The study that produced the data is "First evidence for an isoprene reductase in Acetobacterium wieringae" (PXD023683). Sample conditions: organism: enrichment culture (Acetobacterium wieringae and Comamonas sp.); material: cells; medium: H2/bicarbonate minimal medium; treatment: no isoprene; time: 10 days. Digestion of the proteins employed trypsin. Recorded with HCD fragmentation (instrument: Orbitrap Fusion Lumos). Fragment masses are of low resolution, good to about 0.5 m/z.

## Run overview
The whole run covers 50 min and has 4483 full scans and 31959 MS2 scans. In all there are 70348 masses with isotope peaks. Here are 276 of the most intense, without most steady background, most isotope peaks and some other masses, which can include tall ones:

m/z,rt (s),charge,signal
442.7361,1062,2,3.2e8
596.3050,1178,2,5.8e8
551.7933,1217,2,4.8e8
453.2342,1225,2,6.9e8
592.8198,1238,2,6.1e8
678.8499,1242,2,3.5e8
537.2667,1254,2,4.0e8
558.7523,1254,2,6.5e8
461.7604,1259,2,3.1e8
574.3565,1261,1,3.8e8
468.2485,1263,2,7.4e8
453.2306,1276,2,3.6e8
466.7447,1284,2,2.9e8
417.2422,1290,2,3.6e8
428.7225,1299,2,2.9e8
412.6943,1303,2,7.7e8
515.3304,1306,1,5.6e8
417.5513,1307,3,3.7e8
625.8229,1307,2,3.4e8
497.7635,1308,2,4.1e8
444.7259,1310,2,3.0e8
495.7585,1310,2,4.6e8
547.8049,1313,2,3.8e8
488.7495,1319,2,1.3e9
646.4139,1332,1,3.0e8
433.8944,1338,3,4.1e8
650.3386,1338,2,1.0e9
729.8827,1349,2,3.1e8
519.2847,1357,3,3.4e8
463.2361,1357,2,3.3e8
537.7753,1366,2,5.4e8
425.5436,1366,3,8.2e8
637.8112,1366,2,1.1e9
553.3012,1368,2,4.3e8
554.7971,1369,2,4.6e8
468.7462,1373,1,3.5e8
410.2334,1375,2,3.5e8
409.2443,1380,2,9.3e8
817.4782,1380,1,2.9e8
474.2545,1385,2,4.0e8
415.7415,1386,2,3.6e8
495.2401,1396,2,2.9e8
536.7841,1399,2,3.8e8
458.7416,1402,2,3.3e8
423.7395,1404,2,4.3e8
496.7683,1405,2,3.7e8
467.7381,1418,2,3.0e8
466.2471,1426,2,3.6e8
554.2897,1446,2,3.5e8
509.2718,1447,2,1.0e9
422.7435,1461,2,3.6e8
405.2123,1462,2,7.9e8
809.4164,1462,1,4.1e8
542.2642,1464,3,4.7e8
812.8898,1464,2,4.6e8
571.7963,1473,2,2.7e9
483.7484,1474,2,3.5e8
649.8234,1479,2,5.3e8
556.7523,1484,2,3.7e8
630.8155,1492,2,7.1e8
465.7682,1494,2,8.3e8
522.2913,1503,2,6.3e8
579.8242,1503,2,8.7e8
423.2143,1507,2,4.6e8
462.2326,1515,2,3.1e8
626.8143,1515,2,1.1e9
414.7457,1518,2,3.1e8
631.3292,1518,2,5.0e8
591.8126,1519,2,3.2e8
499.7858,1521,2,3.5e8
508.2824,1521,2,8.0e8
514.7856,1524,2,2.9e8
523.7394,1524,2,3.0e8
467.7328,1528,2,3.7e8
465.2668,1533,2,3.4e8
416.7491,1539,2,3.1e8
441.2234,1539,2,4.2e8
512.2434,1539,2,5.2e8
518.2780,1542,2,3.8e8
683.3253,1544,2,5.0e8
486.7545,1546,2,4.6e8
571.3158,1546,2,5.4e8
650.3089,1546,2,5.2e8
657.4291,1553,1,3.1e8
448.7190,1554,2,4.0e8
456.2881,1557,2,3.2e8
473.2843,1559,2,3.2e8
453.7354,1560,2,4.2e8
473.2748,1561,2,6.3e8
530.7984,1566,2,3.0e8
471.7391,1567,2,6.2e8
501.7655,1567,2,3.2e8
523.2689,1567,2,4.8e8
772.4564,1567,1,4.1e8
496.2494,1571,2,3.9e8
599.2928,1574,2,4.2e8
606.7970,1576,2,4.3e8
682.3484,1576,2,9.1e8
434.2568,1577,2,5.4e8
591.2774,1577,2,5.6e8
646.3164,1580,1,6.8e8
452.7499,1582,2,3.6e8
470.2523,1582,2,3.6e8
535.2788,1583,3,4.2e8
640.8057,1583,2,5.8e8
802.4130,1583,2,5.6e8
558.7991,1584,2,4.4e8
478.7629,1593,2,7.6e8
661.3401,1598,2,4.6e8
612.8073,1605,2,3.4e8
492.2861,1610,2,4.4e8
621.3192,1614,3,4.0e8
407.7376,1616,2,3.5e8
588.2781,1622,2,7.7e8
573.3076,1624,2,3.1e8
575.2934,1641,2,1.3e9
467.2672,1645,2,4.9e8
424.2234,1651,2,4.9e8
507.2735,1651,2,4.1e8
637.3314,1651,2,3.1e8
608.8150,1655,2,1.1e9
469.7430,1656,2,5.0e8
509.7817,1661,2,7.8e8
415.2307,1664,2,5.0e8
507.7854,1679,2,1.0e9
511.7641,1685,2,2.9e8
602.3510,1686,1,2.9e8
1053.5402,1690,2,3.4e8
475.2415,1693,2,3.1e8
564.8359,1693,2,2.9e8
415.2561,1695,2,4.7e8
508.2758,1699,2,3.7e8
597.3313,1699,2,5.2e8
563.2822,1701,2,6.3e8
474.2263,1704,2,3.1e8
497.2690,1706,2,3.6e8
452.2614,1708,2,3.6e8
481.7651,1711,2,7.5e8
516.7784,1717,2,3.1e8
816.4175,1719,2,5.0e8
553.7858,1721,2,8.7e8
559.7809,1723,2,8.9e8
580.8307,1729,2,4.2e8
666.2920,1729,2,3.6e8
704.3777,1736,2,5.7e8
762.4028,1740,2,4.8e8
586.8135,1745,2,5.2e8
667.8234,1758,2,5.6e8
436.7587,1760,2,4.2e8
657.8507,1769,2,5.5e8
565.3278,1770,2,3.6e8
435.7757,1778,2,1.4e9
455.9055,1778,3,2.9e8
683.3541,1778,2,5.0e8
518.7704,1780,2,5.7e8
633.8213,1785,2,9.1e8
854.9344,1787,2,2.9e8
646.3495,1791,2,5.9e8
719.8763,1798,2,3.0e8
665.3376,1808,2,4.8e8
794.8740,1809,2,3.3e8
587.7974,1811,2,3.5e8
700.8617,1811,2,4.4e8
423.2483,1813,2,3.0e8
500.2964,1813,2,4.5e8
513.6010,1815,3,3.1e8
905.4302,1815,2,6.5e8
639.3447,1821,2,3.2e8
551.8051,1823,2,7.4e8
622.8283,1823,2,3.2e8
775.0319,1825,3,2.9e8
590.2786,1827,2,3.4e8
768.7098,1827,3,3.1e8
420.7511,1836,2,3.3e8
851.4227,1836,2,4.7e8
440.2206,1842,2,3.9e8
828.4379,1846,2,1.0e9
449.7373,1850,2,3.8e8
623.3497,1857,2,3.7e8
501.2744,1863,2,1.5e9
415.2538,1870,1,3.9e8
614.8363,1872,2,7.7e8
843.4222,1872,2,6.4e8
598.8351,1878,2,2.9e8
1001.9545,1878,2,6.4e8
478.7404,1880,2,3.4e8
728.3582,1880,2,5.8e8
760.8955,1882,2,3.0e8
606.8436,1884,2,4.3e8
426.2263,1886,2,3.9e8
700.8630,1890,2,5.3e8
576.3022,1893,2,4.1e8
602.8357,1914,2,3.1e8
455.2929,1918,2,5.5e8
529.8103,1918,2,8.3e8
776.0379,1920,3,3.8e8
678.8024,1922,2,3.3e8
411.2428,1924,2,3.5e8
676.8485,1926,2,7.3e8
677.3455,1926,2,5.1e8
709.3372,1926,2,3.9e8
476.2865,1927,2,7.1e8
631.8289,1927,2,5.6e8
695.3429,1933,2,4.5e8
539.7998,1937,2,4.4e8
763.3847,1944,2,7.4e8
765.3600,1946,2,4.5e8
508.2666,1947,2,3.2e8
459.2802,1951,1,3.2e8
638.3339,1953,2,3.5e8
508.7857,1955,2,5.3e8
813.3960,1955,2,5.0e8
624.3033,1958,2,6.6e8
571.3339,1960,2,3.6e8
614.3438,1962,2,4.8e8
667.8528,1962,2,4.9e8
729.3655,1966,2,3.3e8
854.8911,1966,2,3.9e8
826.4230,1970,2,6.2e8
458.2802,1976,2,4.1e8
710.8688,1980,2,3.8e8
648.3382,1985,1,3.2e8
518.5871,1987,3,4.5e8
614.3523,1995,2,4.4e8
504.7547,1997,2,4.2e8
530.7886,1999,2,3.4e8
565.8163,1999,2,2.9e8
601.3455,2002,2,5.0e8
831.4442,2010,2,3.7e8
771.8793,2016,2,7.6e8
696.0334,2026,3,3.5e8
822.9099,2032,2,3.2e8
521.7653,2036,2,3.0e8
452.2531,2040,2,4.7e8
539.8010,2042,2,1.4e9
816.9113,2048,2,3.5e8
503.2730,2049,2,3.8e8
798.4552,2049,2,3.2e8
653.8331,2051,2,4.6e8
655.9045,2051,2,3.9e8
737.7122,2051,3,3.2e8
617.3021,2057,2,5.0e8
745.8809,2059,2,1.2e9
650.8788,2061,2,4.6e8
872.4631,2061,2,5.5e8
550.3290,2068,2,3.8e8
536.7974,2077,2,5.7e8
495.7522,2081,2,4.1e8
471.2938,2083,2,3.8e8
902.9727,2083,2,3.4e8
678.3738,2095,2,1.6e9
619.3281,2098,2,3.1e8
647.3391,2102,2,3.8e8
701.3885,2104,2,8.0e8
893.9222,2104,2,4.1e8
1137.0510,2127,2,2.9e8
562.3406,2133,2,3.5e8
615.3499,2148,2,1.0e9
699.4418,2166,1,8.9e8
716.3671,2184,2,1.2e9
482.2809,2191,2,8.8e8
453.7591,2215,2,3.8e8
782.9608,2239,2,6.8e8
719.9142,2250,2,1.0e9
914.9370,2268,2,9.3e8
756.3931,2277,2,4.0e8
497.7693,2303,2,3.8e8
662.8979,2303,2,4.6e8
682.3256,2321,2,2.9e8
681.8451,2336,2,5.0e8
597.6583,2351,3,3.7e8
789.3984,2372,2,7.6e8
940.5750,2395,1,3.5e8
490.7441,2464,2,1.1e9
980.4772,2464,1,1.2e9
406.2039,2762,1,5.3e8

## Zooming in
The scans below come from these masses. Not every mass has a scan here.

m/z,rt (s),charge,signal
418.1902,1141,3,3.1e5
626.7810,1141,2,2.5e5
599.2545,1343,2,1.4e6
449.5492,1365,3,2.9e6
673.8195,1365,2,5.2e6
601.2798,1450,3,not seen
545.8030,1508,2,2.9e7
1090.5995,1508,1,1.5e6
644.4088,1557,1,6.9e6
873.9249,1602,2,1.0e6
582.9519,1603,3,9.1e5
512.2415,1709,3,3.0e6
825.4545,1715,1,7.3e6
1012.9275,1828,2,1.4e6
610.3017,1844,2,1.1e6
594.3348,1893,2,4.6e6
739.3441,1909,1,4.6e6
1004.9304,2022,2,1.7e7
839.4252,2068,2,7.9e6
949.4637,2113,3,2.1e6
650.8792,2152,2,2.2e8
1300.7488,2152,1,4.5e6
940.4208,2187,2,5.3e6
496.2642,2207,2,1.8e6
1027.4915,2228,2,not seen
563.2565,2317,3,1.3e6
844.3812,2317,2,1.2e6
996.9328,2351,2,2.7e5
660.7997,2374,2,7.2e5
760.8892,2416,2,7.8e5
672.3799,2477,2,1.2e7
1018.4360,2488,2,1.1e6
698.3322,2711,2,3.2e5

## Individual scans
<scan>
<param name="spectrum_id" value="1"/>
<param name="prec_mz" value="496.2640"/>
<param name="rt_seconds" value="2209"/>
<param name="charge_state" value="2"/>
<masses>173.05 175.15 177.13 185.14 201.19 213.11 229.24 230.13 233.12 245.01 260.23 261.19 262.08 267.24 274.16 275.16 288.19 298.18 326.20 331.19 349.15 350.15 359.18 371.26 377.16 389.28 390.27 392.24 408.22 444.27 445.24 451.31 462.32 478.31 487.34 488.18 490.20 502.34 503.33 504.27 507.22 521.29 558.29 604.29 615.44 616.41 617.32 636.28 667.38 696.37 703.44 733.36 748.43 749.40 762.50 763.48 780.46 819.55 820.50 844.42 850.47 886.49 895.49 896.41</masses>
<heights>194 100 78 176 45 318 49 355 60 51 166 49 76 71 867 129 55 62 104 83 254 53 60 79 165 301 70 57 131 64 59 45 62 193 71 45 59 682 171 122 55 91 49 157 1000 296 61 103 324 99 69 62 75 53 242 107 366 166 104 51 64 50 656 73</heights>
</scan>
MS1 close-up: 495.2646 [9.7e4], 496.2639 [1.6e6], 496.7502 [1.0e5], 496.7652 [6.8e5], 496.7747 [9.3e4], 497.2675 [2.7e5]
Annotated peaks:
175.15  y1
274.16  y2
389.28  y3
502.34  y4
615.44  y5
762.50  y6
819.55  y7
173.05  b2
230.13  b3
377.16  b4
490.20  b5
371.26  y3-H2O
359.18  b4-H2O
349.15  a4
462.32  a5
487.34  prec-H2O²⁺
390.27  y3 iso1
503.33  y4 iso1
616.41  y5 iso1
763.48  y6 iso1
820.50  y7 iso1
Sequences that fit:
1. DGGFLLDVR (prob. 99%)

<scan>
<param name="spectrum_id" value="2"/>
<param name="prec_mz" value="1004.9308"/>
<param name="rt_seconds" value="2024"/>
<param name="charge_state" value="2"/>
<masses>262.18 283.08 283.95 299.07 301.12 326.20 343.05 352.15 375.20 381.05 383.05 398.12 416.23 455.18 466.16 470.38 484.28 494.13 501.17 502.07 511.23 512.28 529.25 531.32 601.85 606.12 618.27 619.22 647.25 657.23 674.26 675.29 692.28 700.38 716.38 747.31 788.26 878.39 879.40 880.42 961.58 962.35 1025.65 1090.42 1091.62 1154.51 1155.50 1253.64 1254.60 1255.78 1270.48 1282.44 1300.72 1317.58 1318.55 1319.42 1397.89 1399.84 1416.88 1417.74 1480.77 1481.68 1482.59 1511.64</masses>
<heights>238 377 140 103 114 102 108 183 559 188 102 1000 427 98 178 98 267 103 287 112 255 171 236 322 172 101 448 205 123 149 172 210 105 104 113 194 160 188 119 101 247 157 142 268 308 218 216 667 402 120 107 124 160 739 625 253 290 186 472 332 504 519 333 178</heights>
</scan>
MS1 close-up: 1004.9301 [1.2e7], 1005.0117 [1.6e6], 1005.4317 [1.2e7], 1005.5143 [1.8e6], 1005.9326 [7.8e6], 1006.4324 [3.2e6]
Annotated peaks:
262.18  y2
375.20  y3
531.32  y5
618.27  y6
747.31  y7
878.39  y8
1154.51  y10
1317.58  y11
1480.77  y12
301.12  b3
416.23  b4
529.25  b5
692.28  b6
283.08  b3-H2O
398.12  b4-H2O
511.23  b5-H2O
674.26  b6-H2O
675.29  b6-NH3
501.17  a5
619.22  y6 iso1
879.40  y8 iso1
1318.55  y11 iso1
1481.68  y12 iso1
Sequences that fit:
1. EGNDLYYEM[Oxidation]MESGVIDK (prob. 95%)
2. EGNDLYYEMM[Oxidation]ESGVIDK (prob. 5%)

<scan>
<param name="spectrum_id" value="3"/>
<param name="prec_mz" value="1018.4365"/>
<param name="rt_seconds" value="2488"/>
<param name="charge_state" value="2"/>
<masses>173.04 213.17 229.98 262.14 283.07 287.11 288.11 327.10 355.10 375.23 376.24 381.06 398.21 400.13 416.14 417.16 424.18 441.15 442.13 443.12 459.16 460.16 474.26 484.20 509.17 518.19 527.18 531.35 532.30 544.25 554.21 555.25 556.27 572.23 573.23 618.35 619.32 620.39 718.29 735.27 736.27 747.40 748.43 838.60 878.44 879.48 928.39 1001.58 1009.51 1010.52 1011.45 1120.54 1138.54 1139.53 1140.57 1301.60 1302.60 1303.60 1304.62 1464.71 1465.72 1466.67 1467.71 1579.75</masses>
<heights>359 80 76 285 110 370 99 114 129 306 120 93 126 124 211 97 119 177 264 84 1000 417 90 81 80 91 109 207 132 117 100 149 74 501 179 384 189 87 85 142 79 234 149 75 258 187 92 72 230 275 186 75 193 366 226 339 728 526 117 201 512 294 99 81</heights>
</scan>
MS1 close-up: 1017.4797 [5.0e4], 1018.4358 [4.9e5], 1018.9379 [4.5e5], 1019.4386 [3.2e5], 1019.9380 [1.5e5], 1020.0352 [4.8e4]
Relative to scan 2, the neutral mass is about 27.01 Da heavier. Recurring here: scan 2's y2, y3, y5, y6, y7 and y8.
Annotated peaks:
262.14  y2
375.23  y3
474.26  y4
531.35  y5
618.35  y6
747.40  y7
878.44  y8
1009.51  y9
1138.54  y10
1301.60  y11
1464.71  y12
173.04  b1
229.98  b2
459.16  b4
572.23  b5
735.27  b6
1120.54  y10-H2O
213.17  b2-NH3
327.10  b3-NH3
441.15  b4-H2O
442.13  b4-NH3
554.21  b5-H2O
555.25  b5-NH3
718.29  b6-NH3
544.25  a5
443.12  b4-NH3 iso1
460.16  b4 iso1
573.23  b5 iso1
619.32  y6 iso1
736.27  b6 iso1
879.48  y8 iso1
Sequences that fit:
1. [Carbamyl]-EGNDLYYEMMESGVIDK (prob. 85%)

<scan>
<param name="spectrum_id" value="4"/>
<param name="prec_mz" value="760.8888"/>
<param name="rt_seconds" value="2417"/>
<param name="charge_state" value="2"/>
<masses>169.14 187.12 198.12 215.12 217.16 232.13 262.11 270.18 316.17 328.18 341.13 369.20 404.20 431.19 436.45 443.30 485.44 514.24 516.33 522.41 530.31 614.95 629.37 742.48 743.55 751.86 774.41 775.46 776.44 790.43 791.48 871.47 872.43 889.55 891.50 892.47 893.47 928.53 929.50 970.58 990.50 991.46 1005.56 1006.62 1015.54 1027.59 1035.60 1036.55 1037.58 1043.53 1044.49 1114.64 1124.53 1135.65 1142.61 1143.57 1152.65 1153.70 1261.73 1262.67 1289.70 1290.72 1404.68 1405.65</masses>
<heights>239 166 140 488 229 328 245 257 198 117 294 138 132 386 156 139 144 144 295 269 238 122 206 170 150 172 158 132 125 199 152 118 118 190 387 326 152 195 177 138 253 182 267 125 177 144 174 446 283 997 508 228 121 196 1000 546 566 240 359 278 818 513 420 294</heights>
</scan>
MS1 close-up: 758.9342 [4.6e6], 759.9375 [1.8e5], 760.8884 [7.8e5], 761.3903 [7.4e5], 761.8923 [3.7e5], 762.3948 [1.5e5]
Annotated peaks:
232.13  y2
892.47  y7
1005.56  y8
1152.65  y9
270.18  b3
369.20  b4
516.33  b5
629.37  b6
1043.53  b9
522.41  b9²⁺
1142.61  b10
1289.70  b11
215.12  y2-NH3
1135.65  y9-NH3
1124.53  b10-H2O
341.13  a4
1015.54  a9
1114.64  a10
751.86  prec-H2O²⁺
893.47  y7 iso1
1006.62  y8 iso1
1044.49  b9 iso1
1143.57  b10 iso1
1153.70  y9 iso1
1290.72  b11 iso1
Sequences that fit:
1. DGPVFLREEVFNV (prob. 99%)

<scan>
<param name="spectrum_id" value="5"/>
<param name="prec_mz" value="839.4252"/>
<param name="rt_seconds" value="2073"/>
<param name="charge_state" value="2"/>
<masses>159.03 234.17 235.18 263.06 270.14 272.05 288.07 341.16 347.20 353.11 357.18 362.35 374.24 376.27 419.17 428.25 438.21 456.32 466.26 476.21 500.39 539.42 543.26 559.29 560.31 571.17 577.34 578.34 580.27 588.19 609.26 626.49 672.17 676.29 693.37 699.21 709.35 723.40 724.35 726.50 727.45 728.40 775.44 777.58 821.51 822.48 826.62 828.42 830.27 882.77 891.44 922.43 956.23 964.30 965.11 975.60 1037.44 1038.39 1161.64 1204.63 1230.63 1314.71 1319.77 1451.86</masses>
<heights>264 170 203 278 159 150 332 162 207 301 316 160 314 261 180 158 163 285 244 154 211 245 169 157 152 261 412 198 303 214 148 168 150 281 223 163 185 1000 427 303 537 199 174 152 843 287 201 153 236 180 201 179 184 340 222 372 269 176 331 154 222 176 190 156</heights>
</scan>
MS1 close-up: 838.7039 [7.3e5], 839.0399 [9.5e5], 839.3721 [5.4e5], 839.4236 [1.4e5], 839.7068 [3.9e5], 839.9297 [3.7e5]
Annotated peaks:
362.35  y4
419.17  y5
577.34  y7
676.29  y8
775.44  y9
975.60  y11
1161.64  y12
1319.77  y14
288.07  b3
559.29  y7-H2O
270.14  b3-H2O
341.16  b4-H2O
428.25  b5-H2O
830.27  prec-H2O²⁺
159.03  imm(W)
578.34  y7 iso1
Sequences that fit:
1. ATDASAWTVVVGTGGTGK (prob. 99%)

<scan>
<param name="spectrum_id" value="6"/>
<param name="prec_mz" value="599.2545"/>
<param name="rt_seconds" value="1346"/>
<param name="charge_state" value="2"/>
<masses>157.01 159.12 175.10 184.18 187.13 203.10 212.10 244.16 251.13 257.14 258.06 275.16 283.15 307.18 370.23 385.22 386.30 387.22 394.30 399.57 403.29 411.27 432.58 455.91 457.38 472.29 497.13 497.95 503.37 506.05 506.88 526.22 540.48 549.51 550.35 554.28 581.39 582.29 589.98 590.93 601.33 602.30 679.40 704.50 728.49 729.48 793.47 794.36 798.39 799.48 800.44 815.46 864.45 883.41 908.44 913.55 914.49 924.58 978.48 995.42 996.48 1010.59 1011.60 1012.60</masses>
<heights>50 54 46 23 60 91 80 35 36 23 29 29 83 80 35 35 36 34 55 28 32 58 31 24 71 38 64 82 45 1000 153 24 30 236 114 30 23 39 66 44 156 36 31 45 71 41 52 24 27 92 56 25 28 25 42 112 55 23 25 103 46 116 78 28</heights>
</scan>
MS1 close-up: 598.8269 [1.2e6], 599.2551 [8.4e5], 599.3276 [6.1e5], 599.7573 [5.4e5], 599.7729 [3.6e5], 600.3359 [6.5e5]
Annotated peaks:
275.16  y2
403.29  y3
679.40  y5
793.47  y6
908.44  y7
995.42  y8
203.10  b2
385.22  y3-H2O
386.30  y3-NH3
978.48  y8-NH3
175.10  a2
794.36  y6 iso1
996.48  y8 iso1
Sequences that fit:
1. SDSDNEFQQK (prob. 90%)

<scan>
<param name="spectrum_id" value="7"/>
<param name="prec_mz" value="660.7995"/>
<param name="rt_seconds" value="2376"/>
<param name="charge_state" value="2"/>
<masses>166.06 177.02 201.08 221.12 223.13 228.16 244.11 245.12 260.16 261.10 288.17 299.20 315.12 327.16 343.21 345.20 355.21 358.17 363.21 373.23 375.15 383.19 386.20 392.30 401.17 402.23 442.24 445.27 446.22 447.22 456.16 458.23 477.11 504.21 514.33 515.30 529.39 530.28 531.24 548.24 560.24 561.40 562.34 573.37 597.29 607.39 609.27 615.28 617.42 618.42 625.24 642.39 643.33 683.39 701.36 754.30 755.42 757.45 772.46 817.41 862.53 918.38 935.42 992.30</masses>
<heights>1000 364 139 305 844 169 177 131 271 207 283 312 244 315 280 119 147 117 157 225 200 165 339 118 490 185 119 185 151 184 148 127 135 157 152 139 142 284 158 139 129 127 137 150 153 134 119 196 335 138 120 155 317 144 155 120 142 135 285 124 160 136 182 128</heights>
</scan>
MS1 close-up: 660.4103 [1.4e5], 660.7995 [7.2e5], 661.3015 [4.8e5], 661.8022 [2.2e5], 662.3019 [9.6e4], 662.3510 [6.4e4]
Annotated peaks:
166.06  y1
223.13  y2
386.20  y3
228.16  b3
327.16  b4
458.23  b5
573.37  b6
701.36  b7
772.46  b8
935.42  b9
683.39  b7-H2O
754.30  b8-H2O
918.38  b9-NH3
299.20  a4
Sequences that fit:
1. LGGVMDQAYYGF (prob. 99%)

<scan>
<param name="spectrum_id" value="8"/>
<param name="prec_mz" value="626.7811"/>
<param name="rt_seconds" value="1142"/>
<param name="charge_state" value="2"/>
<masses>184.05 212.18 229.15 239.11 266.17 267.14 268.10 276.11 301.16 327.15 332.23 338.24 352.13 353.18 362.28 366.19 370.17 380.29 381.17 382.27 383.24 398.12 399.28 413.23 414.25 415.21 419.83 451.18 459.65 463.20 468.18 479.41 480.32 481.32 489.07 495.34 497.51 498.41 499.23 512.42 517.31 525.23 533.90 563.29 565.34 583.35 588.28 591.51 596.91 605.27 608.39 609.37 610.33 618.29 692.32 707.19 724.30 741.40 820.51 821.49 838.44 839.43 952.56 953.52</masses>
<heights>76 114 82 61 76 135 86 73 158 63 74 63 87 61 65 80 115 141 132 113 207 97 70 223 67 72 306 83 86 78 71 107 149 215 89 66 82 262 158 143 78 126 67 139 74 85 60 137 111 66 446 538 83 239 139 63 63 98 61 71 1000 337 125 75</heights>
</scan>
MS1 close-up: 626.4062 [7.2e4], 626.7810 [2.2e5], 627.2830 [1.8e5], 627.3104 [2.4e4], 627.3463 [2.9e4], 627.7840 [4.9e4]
Annotated peaks:
276.11  y2
413.23  y3
512.42  y4
741.40  y6
838.44  y7
419.83  y7²⁺
952.56  y8
533.90  y9²⁺
591.51  y10²⁺
301.16  b3
415.21  b4
820.51  y7-H2O
821.49  y7-NH3
398.12  b4-NH3
608.39  b6-H2O
609.37  b6-NH3 or y5-H2O
414.25  y3 iso1
839.43  y7 iso1
953.52  y8 iso1
Sequences that fit:
1. ADNNPNDVHEK (prob. 99%)

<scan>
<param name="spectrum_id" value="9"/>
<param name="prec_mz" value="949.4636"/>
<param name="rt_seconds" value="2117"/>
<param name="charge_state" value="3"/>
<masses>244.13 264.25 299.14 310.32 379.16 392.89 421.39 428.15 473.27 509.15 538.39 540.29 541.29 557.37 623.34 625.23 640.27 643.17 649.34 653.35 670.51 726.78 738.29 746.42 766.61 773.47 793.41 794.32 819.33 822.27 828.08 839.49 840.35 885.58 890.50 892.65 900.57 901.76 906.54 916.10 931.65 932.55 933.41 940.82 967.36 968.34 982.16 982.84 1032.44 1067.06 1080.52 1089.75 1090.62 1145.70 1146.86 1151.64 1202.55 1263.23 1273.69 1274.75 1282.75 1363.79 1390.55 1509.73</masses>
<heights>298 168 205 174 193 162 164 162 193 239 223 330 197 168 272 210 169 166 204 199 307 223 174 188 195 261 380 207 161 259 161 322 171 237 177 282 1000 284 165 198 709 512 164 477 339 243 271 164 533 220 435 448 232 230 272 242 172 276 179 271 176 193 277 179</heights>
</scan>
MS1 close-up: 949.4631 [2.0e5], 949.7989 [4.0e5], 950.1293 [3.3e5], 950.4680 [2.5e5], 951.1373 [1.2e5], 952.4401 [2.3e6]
Annotated peaks:
379.16  y3
623.34  y5
738.29  y6
839.49  y7
967.36  y8
1080.52  y9
1151.64  y10
819.33  y14²⁺
900.57  y15²⁺
982.16  y16²⁺
1032.44  y17²⁺
726.78  y18³⁺
1145.70  y19²⁺
1274.75  y21²⁺
299.14  b3
428.15  b4
557.37  b5
670.51  b6
940.82  b16²⁺
653.35  b6-NH3
931.65  b16-H2O²⁺
840.35  y7 iso1
968.34  y8 iso1
Sequences that fit:
1. LANEELLTYYQTQQALKTDDETMK (prob. 99%)

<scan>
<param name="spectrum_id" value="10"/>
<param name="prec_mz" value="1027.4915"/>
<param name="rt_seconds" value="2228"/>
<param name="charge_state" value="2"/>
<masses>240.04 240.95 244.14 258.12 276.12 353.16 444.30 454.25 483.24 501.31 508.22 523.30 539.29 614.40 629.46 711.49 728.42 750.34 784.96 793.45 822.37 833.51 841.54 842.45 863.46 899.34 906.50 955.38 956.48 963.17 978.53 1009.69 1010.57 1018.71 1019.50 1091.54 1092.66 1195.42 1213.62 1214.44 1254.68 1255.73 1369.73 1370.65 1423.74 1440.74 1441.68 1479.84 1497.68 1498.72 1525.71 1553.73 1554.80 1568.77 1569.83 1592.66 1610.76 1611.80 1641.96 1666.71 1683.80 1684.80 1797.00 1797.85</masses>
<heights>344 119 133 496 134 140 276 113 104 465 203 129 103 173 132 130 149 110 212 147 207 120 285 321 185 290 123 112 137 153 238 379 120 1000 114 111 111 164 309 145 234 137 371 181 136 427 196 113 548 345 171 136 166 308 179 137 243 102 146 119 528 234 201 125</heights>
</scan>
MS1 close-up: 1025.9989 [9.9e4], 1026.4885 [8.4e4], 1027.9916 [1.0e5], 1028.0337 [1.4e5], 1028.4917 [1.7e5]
Annotated peaks:
276.12  y2
444.30  y4
501.31  y5
728.42  y7
841.54  y8
978.53  y9
1091.54  y10
1254.68  y11
1369.73  y12
1440.74  y13
1497.68  y14
1568.77  y15
784.96  y15²⁺
1683.80  y16
842.45  y16²⁺
1797.00  y17
963.17  y18²⁺
258.12  b2
1213.62  b11
1553.73  b14
1610.76  b15
483.24  y5-H2O
711.49  y7-NH3
1423.74  y13-NH3
1479.84  y14-H2O
240.04  b2-H2O
353.16  b3-H2O
539.29  b5-H2O
1525.71  a14
614.40  y6 or b6
1018.71  prec-H2O²⁺
1214.44  b11 iso1
1255.73  y11 iso1
1370.65  y12 iso1
1441.68  y13 iso1
1498.72  y14 iso1
1569.83  y15 iso1
1611.80  b15 iso1
1684.80  y16 iso1
1797.85  y17 iso1
Sequences that fit:
1. EQLDAGADYLDLNIGPAEK, carrying a sodium ion in place of a proton (+21.982 Da) at an undetermined site (prob. 90%)

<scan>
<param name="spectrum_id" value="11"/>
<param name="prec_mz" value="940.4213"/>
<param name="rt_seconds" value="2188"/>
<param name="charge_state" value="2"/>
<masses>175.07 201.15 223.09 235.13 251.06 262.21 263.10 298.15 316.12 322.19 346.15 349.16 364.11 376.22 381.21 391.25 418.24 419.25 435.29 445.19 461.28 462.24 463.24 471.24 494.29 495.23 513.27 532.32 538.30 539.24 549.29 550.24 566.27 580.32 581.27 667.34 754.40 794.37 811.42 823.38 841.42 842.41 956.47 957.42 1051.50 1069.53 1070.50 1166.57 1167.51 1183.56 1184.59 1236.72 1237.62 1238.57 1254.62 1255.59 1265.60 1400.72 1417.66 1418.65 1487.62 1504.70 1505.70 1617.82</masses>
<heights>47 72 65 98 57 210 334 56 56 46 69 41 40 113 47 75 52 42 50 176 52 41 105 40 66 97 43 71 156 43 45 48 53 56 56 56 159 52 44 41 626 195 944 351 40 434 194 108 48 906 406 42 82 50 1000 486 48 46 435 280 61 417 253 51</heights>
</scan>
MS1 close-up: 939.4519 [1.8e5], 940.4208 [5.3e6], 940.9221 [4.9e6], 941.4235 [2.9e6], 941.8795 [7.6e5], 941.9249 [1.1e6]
Annotated peaks:
175.07  y1
262.21  y2
391.25  y3
538.30  y4
667.34  y5
754.40  y6
841.42  y7
956.47  y8
1069.53  y9
1183.56  y10
1254.62  y11
1417.66  y12
1504.70  y13
1617.82  y14
263.10  b2
376.22  b3
463.24  b4
811.42  b7
823.38  y7-H2O
1051.50  y9-H2O
1166.57  y10-NH3
1236.72  y11-H2O
1237.62  y11-NH3
1400.72  y12-NH3
1487.62  y13-NH3
445.19  b4-H2O
794.37  b7-NH3
235.13  a2
435.29  a4
539.24  y4 iso1
842.41  y7 iso1
957.42  y8 iso1
1070.50  y9 iso1
1167.51  y10-NH3 iso1
1184.59  y10 iso1
1238.57  y11-NH3 iso1
1255.59  y11 iso1
1418.65  y12 iso1
1505.70  y13 iso1
Sequences that fit:
1. FDLSYANIDSSEFESR (prob. 99%)

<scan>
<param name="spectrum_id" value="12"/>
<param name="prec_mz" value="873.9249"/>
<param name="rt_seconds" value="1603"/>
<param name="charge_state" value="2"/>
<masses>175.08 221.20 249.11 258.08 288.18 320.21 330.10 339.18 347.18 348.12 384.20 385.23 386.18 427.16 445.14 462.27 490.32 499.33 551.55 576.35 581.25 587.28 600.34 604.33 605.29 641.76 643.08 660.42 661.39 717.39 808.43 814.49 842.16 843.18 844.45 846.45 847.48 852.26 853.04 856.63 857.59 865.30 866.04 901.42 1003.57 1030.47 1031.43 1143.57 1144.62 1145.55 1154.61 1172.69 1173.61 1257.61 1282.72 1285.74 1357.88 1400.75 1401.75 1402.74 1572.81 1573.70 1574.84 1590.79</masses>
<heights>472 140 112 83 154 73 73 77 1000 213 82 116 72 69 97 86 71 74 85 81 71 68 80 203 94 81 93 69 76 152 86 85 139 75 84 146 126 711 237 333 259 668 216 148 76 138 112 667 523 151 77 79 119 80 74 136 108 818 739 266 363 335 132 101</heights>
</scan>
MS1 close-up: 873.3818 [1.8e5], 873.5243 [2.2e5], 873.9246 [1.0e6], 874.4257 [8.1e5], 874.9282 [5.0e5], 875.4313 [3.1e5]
Annotated peaks:
175.08  y1
347.18  y3
462.27  y4
717.39  y7
846.45  y8
1143.57  y11
249.11  b2
320.21  b3
604.33  b5
901.42  b8
1030.47  b9
551.55  b10²⁺
1172.69  b11
1285.74  b12
1400.75  b13
1572.81  b15
330.10  y3-NH3
445.14  y4-NH3
1282.72  y12-NH3
814.49  y15-H2O²⁺
587.28  b5-NH3
1154.61  b11-H2O
221.20  a2
576.35  a5
865.30  prec-H2O²⁺
605.29  b5 iso1
1031.43  b9 iso1
1144.62  y11 iso1
1401.75  b13 iso1
1573.70  b15 iso1
Sequences that fit:
1. TFAQRPAEEAAIDGDR (prob. 99%)

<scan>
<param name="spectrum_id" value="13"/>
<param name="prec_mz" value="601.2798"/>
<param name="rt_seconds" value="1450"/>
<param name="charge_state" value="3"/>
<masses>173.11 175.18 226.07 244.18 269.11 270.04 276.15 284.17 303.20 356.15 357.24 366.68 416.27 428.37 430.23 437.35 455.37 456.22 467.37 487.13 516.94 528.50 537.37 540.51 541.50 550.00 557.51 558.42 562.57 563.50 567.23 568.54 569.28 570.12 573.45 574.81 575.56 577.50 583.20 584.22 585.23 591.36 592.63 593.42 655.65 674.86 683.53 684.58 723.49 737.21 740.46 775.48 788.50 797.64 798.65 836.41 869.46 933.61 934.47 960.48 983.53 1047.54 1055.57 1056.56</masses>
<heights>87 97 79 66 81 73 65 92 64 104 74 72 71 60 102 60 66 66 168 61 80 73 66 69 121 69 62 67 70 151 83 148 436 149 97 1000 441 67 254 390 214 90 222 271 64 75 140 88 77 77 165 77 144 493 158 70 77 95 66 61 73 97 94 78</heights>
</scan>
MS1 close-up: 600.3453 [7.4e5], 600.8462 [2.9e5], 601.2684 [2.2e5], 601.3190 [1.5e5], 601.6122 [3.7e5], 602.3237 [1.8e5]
Annotated peaks: none
Sequences that fit: no confident match

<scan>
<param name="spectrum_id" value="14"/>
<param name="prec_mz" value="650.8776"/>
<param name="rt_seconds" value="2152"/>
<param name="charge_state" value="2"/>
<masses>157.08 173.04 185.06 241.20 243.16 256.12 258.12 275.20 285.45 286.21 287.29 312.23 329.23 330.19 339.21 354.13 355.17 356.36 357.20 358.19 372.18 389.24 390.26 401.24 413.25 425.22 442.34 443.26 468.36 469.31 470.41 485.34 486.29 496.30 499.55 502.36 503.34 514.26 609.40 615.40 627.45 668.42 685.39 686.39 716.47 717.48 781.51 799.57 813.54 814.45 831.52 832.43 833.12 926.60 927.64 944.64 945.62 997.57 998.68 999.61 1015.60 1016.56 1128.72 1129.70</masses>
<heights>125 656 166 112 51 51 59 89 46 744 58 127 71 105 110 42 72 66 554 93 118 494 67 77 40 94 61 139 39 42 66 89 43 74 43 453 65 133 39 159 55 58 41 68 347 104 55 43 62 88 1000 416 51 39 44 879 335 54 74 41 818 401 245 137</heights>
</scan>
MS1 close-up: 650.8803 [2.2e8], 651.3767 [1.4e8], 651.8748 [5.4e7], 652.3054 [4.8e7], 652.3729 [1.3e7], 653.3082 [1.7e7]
Annotated peaks:
275.20  y2
389.24  y3
502.36  y4
615.40  y5
716.47  y6
831.52  y7
944.64  y8
1015.60  y9
1128.72  y10
173.04  b2
286.21  b3
357.20  b4
470.41  b5
686.39  b7
799.57  b8
372.18  y3-NH3
485.34  y4-NH3
813.54  y7-H2O
814.45  y7-NH3
926.60  y8-H2O
927.64  y8-NH3
997.57  y9-H2O
339.21  b4-H2O
668.42  b7-H2O
781.51  b8-H2O
329.23  a4
442.34  a5
358.19  b4 iso1
390.26  y3 iso1
503.34  y4 iso1
717.48  y6 iso1
832.43  y7 iso1
945.62  y8 iso1
1016.56  y9 iso1
1129.70  y10 iso1
Sequences that fit:
1. TALAIDTIINQK (prob. 99%)

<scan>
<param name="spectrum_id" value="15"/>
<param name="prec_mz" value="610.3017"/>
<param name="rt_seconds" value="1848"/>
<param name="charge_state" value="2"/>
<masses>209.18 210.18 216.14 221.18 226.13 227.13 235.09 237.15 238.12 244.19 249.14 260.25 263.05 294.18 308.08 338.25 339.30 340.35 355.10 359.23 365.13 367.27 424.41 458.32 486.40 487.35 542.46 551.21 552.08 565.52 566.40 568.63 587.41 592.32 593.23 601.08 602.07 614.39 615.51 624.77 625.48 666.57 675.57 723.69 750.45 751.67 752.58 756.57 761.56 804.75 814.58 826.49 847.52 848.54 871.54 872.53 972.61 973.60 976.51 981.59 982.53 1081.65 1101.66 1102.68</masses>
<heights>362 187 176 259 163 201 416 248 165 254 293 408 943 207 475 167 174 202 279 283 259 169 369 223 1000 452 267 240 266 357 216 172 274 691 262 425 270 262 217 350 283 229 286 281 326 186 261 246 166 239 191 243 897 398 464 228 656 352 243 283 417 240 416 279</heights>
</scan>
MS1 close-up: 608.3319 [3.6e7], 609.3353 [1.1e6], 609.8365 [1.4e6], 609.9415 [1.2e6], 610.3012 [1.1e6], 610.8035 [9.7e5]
Annotated peaks:
359.23  y3
458.32  y4
587.41  y5
294.18  y5²⁺
750.45  y6
847.52  y7
424.41  y7²⁺
976.51  y8
244.19  b2
226.13  b2-H2O
227.13  b2-NH3
355.10  b3-H2O
216.14  a2
601.08  prec-H2O²⁺
848.54  y7 iso1
Sequences that fit:
1. ENEPYEVALR (prob. 90%)

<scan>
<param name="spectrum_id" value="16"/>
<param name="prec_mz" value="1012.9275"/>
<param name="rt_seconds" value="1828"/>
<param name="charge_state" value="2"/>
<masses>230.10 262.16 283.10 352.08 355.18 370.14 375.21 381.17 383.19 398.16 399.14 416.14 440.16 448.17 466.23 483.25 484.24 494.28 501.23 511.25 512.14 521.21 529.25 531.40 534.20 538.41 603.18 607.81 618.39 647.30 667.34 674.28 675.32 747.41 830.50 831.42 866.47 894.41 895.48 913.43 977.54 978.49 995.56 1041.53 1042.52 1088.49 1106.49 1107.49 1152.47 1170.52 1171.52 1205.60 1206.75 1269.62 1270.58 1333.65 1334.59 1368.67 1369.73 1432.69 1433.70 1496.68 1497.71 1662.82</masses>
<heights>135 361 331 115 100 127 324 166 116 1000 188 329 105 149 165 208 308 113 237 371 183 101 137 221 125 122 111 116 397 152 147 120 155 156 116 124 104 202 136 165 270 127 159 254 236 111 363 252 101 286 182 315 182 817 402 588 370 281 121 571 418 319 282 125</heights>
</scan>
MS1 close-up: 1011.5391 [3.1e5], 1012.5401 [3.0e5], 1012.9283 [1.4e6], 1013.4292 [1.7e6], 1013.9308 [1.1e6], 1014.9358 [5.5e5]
Compared with scan 2, the neutral mass is about 15.99 Da heavier. Shared peaks include that scan's b4, b5, y2, y3, y5, y6 and y7. Shifted by that mass: scan 2's y8 to 894.41, y10 to 1170.52, y11 to 1333.65, y12 to 1496.68.
Annotated peaks:
262.16  y2
375.21  y3
531.40  y5
618.39  y6
747.41  y7
894.41  y8
1041.53  y9
521.21  y9²⁺
1170.52  y10
1333.65  y11
667.34  y11²⁺
1496.68  y12
416.14  b4
529.25  b5
283.10  b3-H2O
398.16  b4-H2O
511.25  b5-H2O
674.28  b6-H2O
675.32  b6-NH3
501.23  a5
895.48  y8 iso1
1171.52  y10 iso1
1334.59  y11 iso1
1497.71  y12 iso1
Sequences that fit:
1. EGNDLYYEM[Oxidation]M[Oxidation]ESGVIDK (prob. 99%)

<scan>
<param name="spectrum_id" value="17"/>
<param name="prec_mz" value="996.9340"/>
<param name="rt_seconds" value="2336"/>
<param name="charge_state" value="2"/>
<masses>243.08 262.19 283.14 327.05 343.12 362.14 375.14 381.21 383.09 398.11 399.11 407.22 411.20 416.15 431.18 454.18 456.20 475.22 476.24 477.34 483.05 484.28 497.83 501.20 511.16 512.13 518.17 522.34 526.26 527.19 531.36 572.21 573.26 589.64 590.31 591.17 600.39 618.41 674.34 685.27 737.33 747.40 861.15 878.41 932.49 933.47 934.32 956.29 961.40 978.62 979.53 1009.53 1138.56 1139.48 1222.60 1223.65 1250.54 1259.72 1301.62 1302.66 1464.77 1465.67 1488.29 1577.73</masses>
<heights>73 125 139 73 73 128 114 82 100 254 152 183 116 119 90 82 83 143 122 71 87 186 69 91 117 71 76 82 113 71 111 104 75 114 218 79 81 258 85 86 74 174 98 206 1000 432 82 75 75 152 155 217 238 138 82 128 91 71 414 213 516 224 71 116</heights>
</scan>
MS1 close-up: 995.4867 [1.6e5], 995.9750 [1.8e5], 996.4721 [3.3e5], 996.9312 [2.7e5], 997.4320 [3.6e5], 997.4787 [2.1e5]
Relative to scan 2, this peptide measures about 15.99 Da lighter. Recurring here: scan 2's b4, y2, y3, y5, y6, y7 and y8. Shifted by that mass: scan 2's y10 to 1138.56, y11 to 1301.62, y12 to 1464.77.
Annotated peaks:
262.19  y2
375.14  y3
531.36  y5
618.41  y6
747.40  y7
878.41  y8
1009.53  y9
1138.56  y10
1301.62  y11
1464.77  y12
1577.73  y13
932.49  y16²⁺
416.15  b4
600.39  y6-H2O
283.14  b3-H2O
398.11  b4-H2O
511.16  b5-H2O
674.34  b6-H2O
501.20  a5
1139.48  y10 iso1
1302.66  y11 iso1
1465.67  y12 iso1
Sequences that fit:
1. EGNDLYYEMMESGVIDK (prob. 99%)

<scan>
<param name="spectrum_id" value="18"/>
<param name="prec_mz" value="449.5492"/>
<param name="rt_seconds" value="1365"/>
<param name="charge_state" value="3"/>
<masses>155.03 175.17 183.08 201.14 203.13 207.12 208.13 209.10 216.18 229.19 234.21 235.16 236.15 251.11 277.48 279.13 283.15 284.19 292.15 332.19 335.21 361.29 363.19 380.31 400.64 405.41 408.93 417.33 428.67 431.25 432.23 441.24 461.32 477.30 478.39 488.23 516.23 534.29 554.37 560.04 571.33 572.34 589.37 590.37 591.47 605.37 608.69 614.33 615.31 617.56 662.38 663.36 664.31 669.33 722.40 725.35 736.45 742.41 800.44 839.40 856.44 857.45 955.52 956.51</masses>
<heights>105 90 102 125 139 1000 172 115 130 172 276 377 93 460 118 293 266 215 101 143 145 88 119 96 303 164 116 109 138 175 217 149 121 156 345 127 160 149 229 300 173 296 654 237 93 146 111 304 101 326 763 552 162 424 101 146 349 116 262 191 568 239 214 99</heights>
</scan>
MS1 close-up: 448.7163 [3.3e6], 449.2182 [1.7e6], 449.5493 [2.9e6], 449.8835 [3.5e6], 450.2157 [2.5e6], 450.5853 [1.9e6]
Annotated peaks:
234.21  y2
363.19  y3
477.30  y4
614.33  y5
742.41  y6
856.44  y7
428.67  y7²⁺
955.52  y8
478.39  y8²⁺
560.04  y9²⁺
617.56  y10²⁺
229.19  b2
605.37  b5
216.18  y2-H2O
201.14  a2
615.31  y5 iso1
857.45  y7 iso1
956.51  y8 iso1
Sequences that fit:
1. IDYVNQHNESK (prob. 99%)

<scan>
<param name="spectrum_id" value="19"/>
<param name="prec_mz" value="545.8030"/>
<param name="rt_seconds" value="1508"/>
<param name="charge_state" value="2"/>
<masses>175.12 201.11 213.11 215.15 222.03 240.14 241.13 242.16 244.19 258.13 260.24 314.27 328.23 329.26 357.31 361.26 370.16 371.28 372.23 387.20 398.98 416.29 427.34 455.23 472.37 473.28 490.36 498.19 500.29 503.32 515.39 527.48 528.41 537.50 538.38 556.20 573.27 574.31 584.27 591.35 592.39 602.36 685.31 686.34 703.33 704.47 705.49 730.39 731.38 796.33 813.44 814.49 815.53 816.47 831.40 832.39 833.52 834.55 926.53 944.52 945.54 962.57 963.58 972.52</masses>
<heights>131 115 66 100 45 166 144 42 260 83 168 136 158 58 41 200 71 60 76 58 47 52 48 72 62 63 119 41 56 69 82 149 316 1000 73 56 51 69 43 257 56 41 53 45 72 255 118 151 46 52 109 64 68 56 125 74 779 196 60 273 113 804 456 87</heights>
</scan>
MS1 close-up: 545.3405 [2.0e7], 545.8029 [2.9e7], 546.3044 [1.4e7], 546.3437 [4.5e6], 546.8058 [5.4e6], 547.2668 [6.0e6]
Annotated peaks:
260.24  y2
361.26  y3
490.36  y4
591.35  y5
704.47  y6
833.52  y7
962.57  y8
258.13  b2
387.20  b3
500.29  b4
730.39  b6
831.40  b7
944.52  b8
574.31  y5-NH3
815.53  y7-H2O
240.14  b2-H2O
370.16  b3-NH3
584.27  b5-NH3
813.44  b7-H2O
926.53  b8-H2O
592.39  y5 iso1
705.49  y6 iso1
731.38  b6 iso1
832.39  b7 iso1
834.55  y7 iso1
963.58  y8 iso1
Sequences that fit:
1. KEEITETLK (prob. 99%)

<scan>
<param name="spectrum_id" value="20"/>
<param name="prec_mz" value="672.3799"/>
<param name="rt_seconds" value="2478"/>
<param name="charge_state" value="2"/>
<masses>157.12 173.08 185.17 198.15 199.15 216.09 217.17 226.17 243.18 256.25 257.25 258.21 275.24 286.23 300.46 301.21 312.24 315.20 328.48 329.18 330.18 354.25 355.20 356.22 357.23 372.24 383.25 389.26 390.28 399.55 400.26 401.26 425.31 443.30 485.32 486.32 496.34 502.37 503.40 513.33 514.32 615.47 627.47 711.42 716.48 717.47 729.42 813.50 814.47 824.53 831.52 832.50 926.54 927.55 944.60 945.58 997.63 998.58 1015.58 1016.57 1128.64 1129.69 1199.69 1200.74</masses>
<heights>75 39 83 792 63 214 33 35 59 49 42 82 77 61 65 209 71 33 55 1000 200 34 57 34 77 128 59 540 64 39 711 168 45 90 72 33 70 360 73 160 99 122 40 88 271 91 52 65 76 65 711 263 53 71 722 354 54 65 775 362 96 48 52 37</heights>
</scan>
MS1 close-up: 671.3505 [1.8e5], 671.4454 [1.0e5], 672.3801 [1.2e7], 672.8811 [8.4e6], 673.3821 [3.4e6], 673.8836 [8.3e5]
Compared with scan 14, the neutral mass is about 43.00 Da heavier. Recurring here: scan 14's y3, y4, y5, y6, y7, y8, y9 and y10. Shifted by that mass: scan 14's b2 to 216.09, b3 to 329.18, b4 to 400.26, b5 to 513.33, b7 to 729.42.
Annotated peaks:
275.24  y2
389.26  y3
502.37  y4
615.47  y5
716.48  y6
831.52  y7
944.60  y8
1015.58  y9
1128.64  y10
1199.69  y11
216.09  b2
329.18  b3
400.26  b4
513.33  b5
729.42  b7
258.21  y2-NH3
813.50  y7-H2O
926.54  y8-H2O
997.63  y9-H2O
998.58  y9-NH3
198.15  b2-H2O
312.24  b3-NH3
383.25  b4-NH3
496.34  b5-NH3
711.42  b7-H2O
824.53  b8-H2O
301.21  a3
372.24  a4 or y3-NH3
390.28  y3 iso1
401.26  b4 iso1
503.40  y4 iso1
717.47  y6 iso1
832.50  y7 iso1
945.58  y8 iso1
1016.57  y9 iso1
1129.69  y10 iso1
1200.74  y11 iso1
Sequences that fit:
1. [Carbamyl]-TALAIDTIINQK (prob. 90%)

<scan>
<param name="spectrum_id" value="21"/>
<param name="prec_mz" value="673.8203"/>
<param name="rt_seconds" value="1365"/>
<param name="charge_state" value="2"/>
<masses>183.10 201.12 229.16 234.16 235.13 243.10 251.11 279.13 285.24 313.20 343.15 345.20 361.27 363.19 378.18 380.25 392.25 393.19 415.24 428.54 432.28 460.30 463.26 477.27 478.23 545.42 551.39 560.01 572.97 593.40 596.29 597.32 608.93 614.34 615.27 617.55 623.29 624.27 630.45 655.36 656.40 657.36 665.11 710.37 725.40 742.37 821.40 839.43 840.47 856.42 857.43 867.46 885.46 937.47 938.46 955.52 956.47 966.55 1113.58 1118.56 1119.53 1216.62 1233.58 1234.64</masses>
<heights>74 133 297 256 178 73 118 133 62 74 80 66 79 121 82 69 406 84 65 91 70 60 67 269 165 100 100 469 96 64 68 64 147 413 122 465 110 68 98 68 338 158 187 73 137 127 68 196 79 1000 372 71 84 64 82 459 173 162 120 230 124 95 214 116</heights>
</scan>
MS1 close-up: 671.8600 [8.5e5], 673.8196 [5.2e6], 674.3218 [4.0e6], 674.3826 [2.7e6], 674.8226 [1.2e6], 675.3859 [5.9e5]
Same neutral mass as scan 18, in a different charge state and at about the same time. The peaks in common include scan 18's y3, y4, y5, y6, y7, y8, y9²⁺ and y10²⁺.
Annotated peaks:
234.16  y2
363.19  y3
477.27  y4
614.34  y5
742.37  y6
856.42  y7
955.52  y8
1118.56  y9
560.01  y9²⁺
1233.58  y10
617.55  y10²⁺
229.16  b2
392.25  b3
1113.58  b9
345.20  y3-H2O
460.30  y4-NH3
596.29  y5-H2O
725.40  y6-NH3
839.43  y7-NH3
937.47  y8-H2O
938.46  y8-NH3
1216.62  y10-NH3
966.55  b8-H2O
201.12  a2
463.26  a4
665.11  prec-H2O²⁺
393.19  b3 iso1
615.27  y5 iso1
840.47  y7-NH3 iso1
857.43  y7 iso1
956.47  y8 iso1
1119.53  y9 iso1
1234.64  y10 iso1
Sequences that fit:
1. IDYVNQHNESK (prob. 99%)

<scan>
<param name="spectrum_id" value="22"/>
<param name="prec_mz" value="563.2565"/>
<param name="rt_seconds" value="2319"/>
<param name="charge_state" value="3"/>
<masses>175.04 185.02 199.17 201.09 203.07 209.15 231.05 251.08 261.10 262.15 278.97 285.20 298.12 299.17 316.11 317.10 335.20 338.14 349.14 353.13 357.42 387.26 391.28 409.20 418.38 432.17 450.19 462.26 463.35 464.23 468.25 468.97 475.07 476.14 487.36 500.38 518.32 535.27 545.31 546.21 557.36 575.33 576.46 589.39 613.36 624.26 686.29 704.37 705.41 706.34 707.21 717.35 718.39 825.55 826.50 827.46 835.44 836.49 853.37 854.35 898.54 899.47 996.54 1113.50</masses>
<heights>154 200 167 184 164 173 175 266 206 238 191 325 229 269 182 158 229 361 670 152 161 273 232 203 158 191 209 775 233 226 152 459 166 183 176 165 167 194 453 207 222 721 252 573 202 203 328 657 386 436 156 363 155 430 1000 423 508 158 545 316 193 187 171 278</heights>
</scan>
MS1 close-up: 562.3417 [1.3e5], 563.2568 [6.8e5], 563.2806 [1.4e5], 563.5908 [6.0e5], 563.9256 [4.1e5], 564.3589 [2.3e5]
Annotated peaks:
262.15  y2
349.14  y3
462.26  y4
575.33  y5
704.37  y6
835.44  y7
686.29  y11²⁺
231.05  b2
706.34  b6
853.37  b7
203.07  a2
418.38  y7²⁺ or b7-H2O²⁺
1113.50  y9 or b9
463.35  y4 iso1
576.46  y5 iso1
705.41  y6 iso1
707.21  b6 iso1
836.49  y7 iso1
854.35  b7 iso1
Sequences that fit:
1. DDSKEMFMEILSDK (prob. 99%)

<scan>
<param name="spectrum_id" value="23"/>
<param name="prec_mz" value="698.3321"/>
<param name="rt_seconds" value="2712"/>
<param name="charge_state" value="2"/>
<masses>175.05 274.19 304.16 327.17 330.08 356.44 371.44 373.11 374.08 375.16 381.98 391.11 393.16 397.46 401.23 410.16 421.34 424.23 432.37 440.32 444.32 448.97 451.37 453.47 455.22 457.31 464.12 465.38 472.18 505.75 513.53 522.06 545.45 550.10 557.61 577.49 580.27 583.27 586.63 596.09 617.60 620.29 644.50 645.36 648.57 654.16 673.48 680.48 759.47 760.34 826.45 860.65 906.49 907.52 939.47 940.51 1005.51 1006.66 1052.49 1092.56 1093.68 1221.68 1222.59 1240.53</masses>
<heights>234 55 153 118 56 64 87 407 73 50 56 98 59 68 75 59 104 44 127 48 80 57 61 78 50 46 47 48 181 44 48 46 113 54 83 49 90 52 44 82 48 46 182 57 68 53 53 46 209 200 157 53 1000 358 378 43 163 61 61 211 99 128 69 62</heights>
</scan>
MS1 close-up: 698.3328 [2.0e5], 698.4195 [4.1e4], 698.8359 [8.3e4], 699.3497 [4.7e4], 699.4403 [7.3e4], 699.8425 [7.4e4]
Annotated peaks:
432.37  y3
545.45  y4
644.50  y5
759.47  y6
906.49  y7
1005.51  y8
391.11  b3
371.44  y6-H2O²⁺
373.11  b3-H2O
472.18  b4-H2O
175.05  b1 or y1
304.16  b2 or y2
1092.56  b9 or y9
1221.68  y10 or b10
374.08  b3-H2O iso1
645.36  y5 iso1
907.52  y7 iso1
1006.66  y8 iso1
Sequences that fit:
1. [Carbamyl]-MESVFDVLQER (prob. 85%)

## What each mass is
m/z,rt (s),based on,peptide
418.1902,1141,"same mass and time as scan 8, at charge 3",ADNNPNDVHEK
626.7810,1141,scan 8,ADNNPNDVHEK
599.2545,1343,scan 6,SDSDNEFQQK
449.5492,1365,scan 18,IDYVNQHNESK
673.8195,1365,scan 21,IDYVNQHNESK
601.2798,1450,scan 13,no label
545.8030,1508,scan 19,KEEITETLK
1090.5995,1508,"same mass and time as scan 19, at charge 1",KEEITETLK
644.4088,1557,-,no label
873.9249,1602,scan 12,TFAQRPAEEAAIDGDR
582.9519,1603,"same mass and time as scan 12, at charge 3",TFAQRPAEEAAIDGDR
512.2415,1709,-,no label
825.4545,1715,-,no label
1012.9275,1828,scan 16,EGNDLYYEM[Oxidation]M[Oxidation]ESGVIDK
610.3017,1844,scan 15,ENEPYEVALR
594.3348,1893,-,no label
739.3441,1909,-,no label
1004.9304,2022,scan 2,EGNDLYYEM[Oxidation]MESGVIDK (site uncertain)
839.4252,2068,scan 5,ATDASAWTVVVGTGGTGK
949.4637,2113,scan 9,LANEELLTYYQTQQALKTDDETMK
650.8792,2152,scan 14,TALAIDTIINQK
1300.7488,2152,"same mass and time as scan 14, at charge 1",TALAIDTIINQK
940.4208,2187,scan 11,FDLSYANIDSSEFESR
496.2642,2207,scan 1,DGGFLLDVR
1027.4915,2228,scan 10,"EQLDAGADYLDLNIGPAEK, carrying a sodium ion in place of a proton (+21.982 Da) at an undetermined site"
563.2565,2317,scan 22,DDSKEMFMEILSDK
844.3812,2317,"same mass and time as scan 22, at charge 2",DDSKEMFMEILSDK
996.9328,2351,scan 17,EGNDLYYEMMESGVIDK
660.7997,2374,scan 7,LGGVMDQAYYGF
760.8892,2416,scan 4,DGPVFLREEVFNV
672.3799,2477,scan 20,[Carbamyl]-TALAIDTIINQK
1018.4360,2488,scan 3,[Carbamyl]-EGNDLYYEMMESGVIDK
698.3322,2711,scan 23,[Carbamyl]-MESVFDVLQER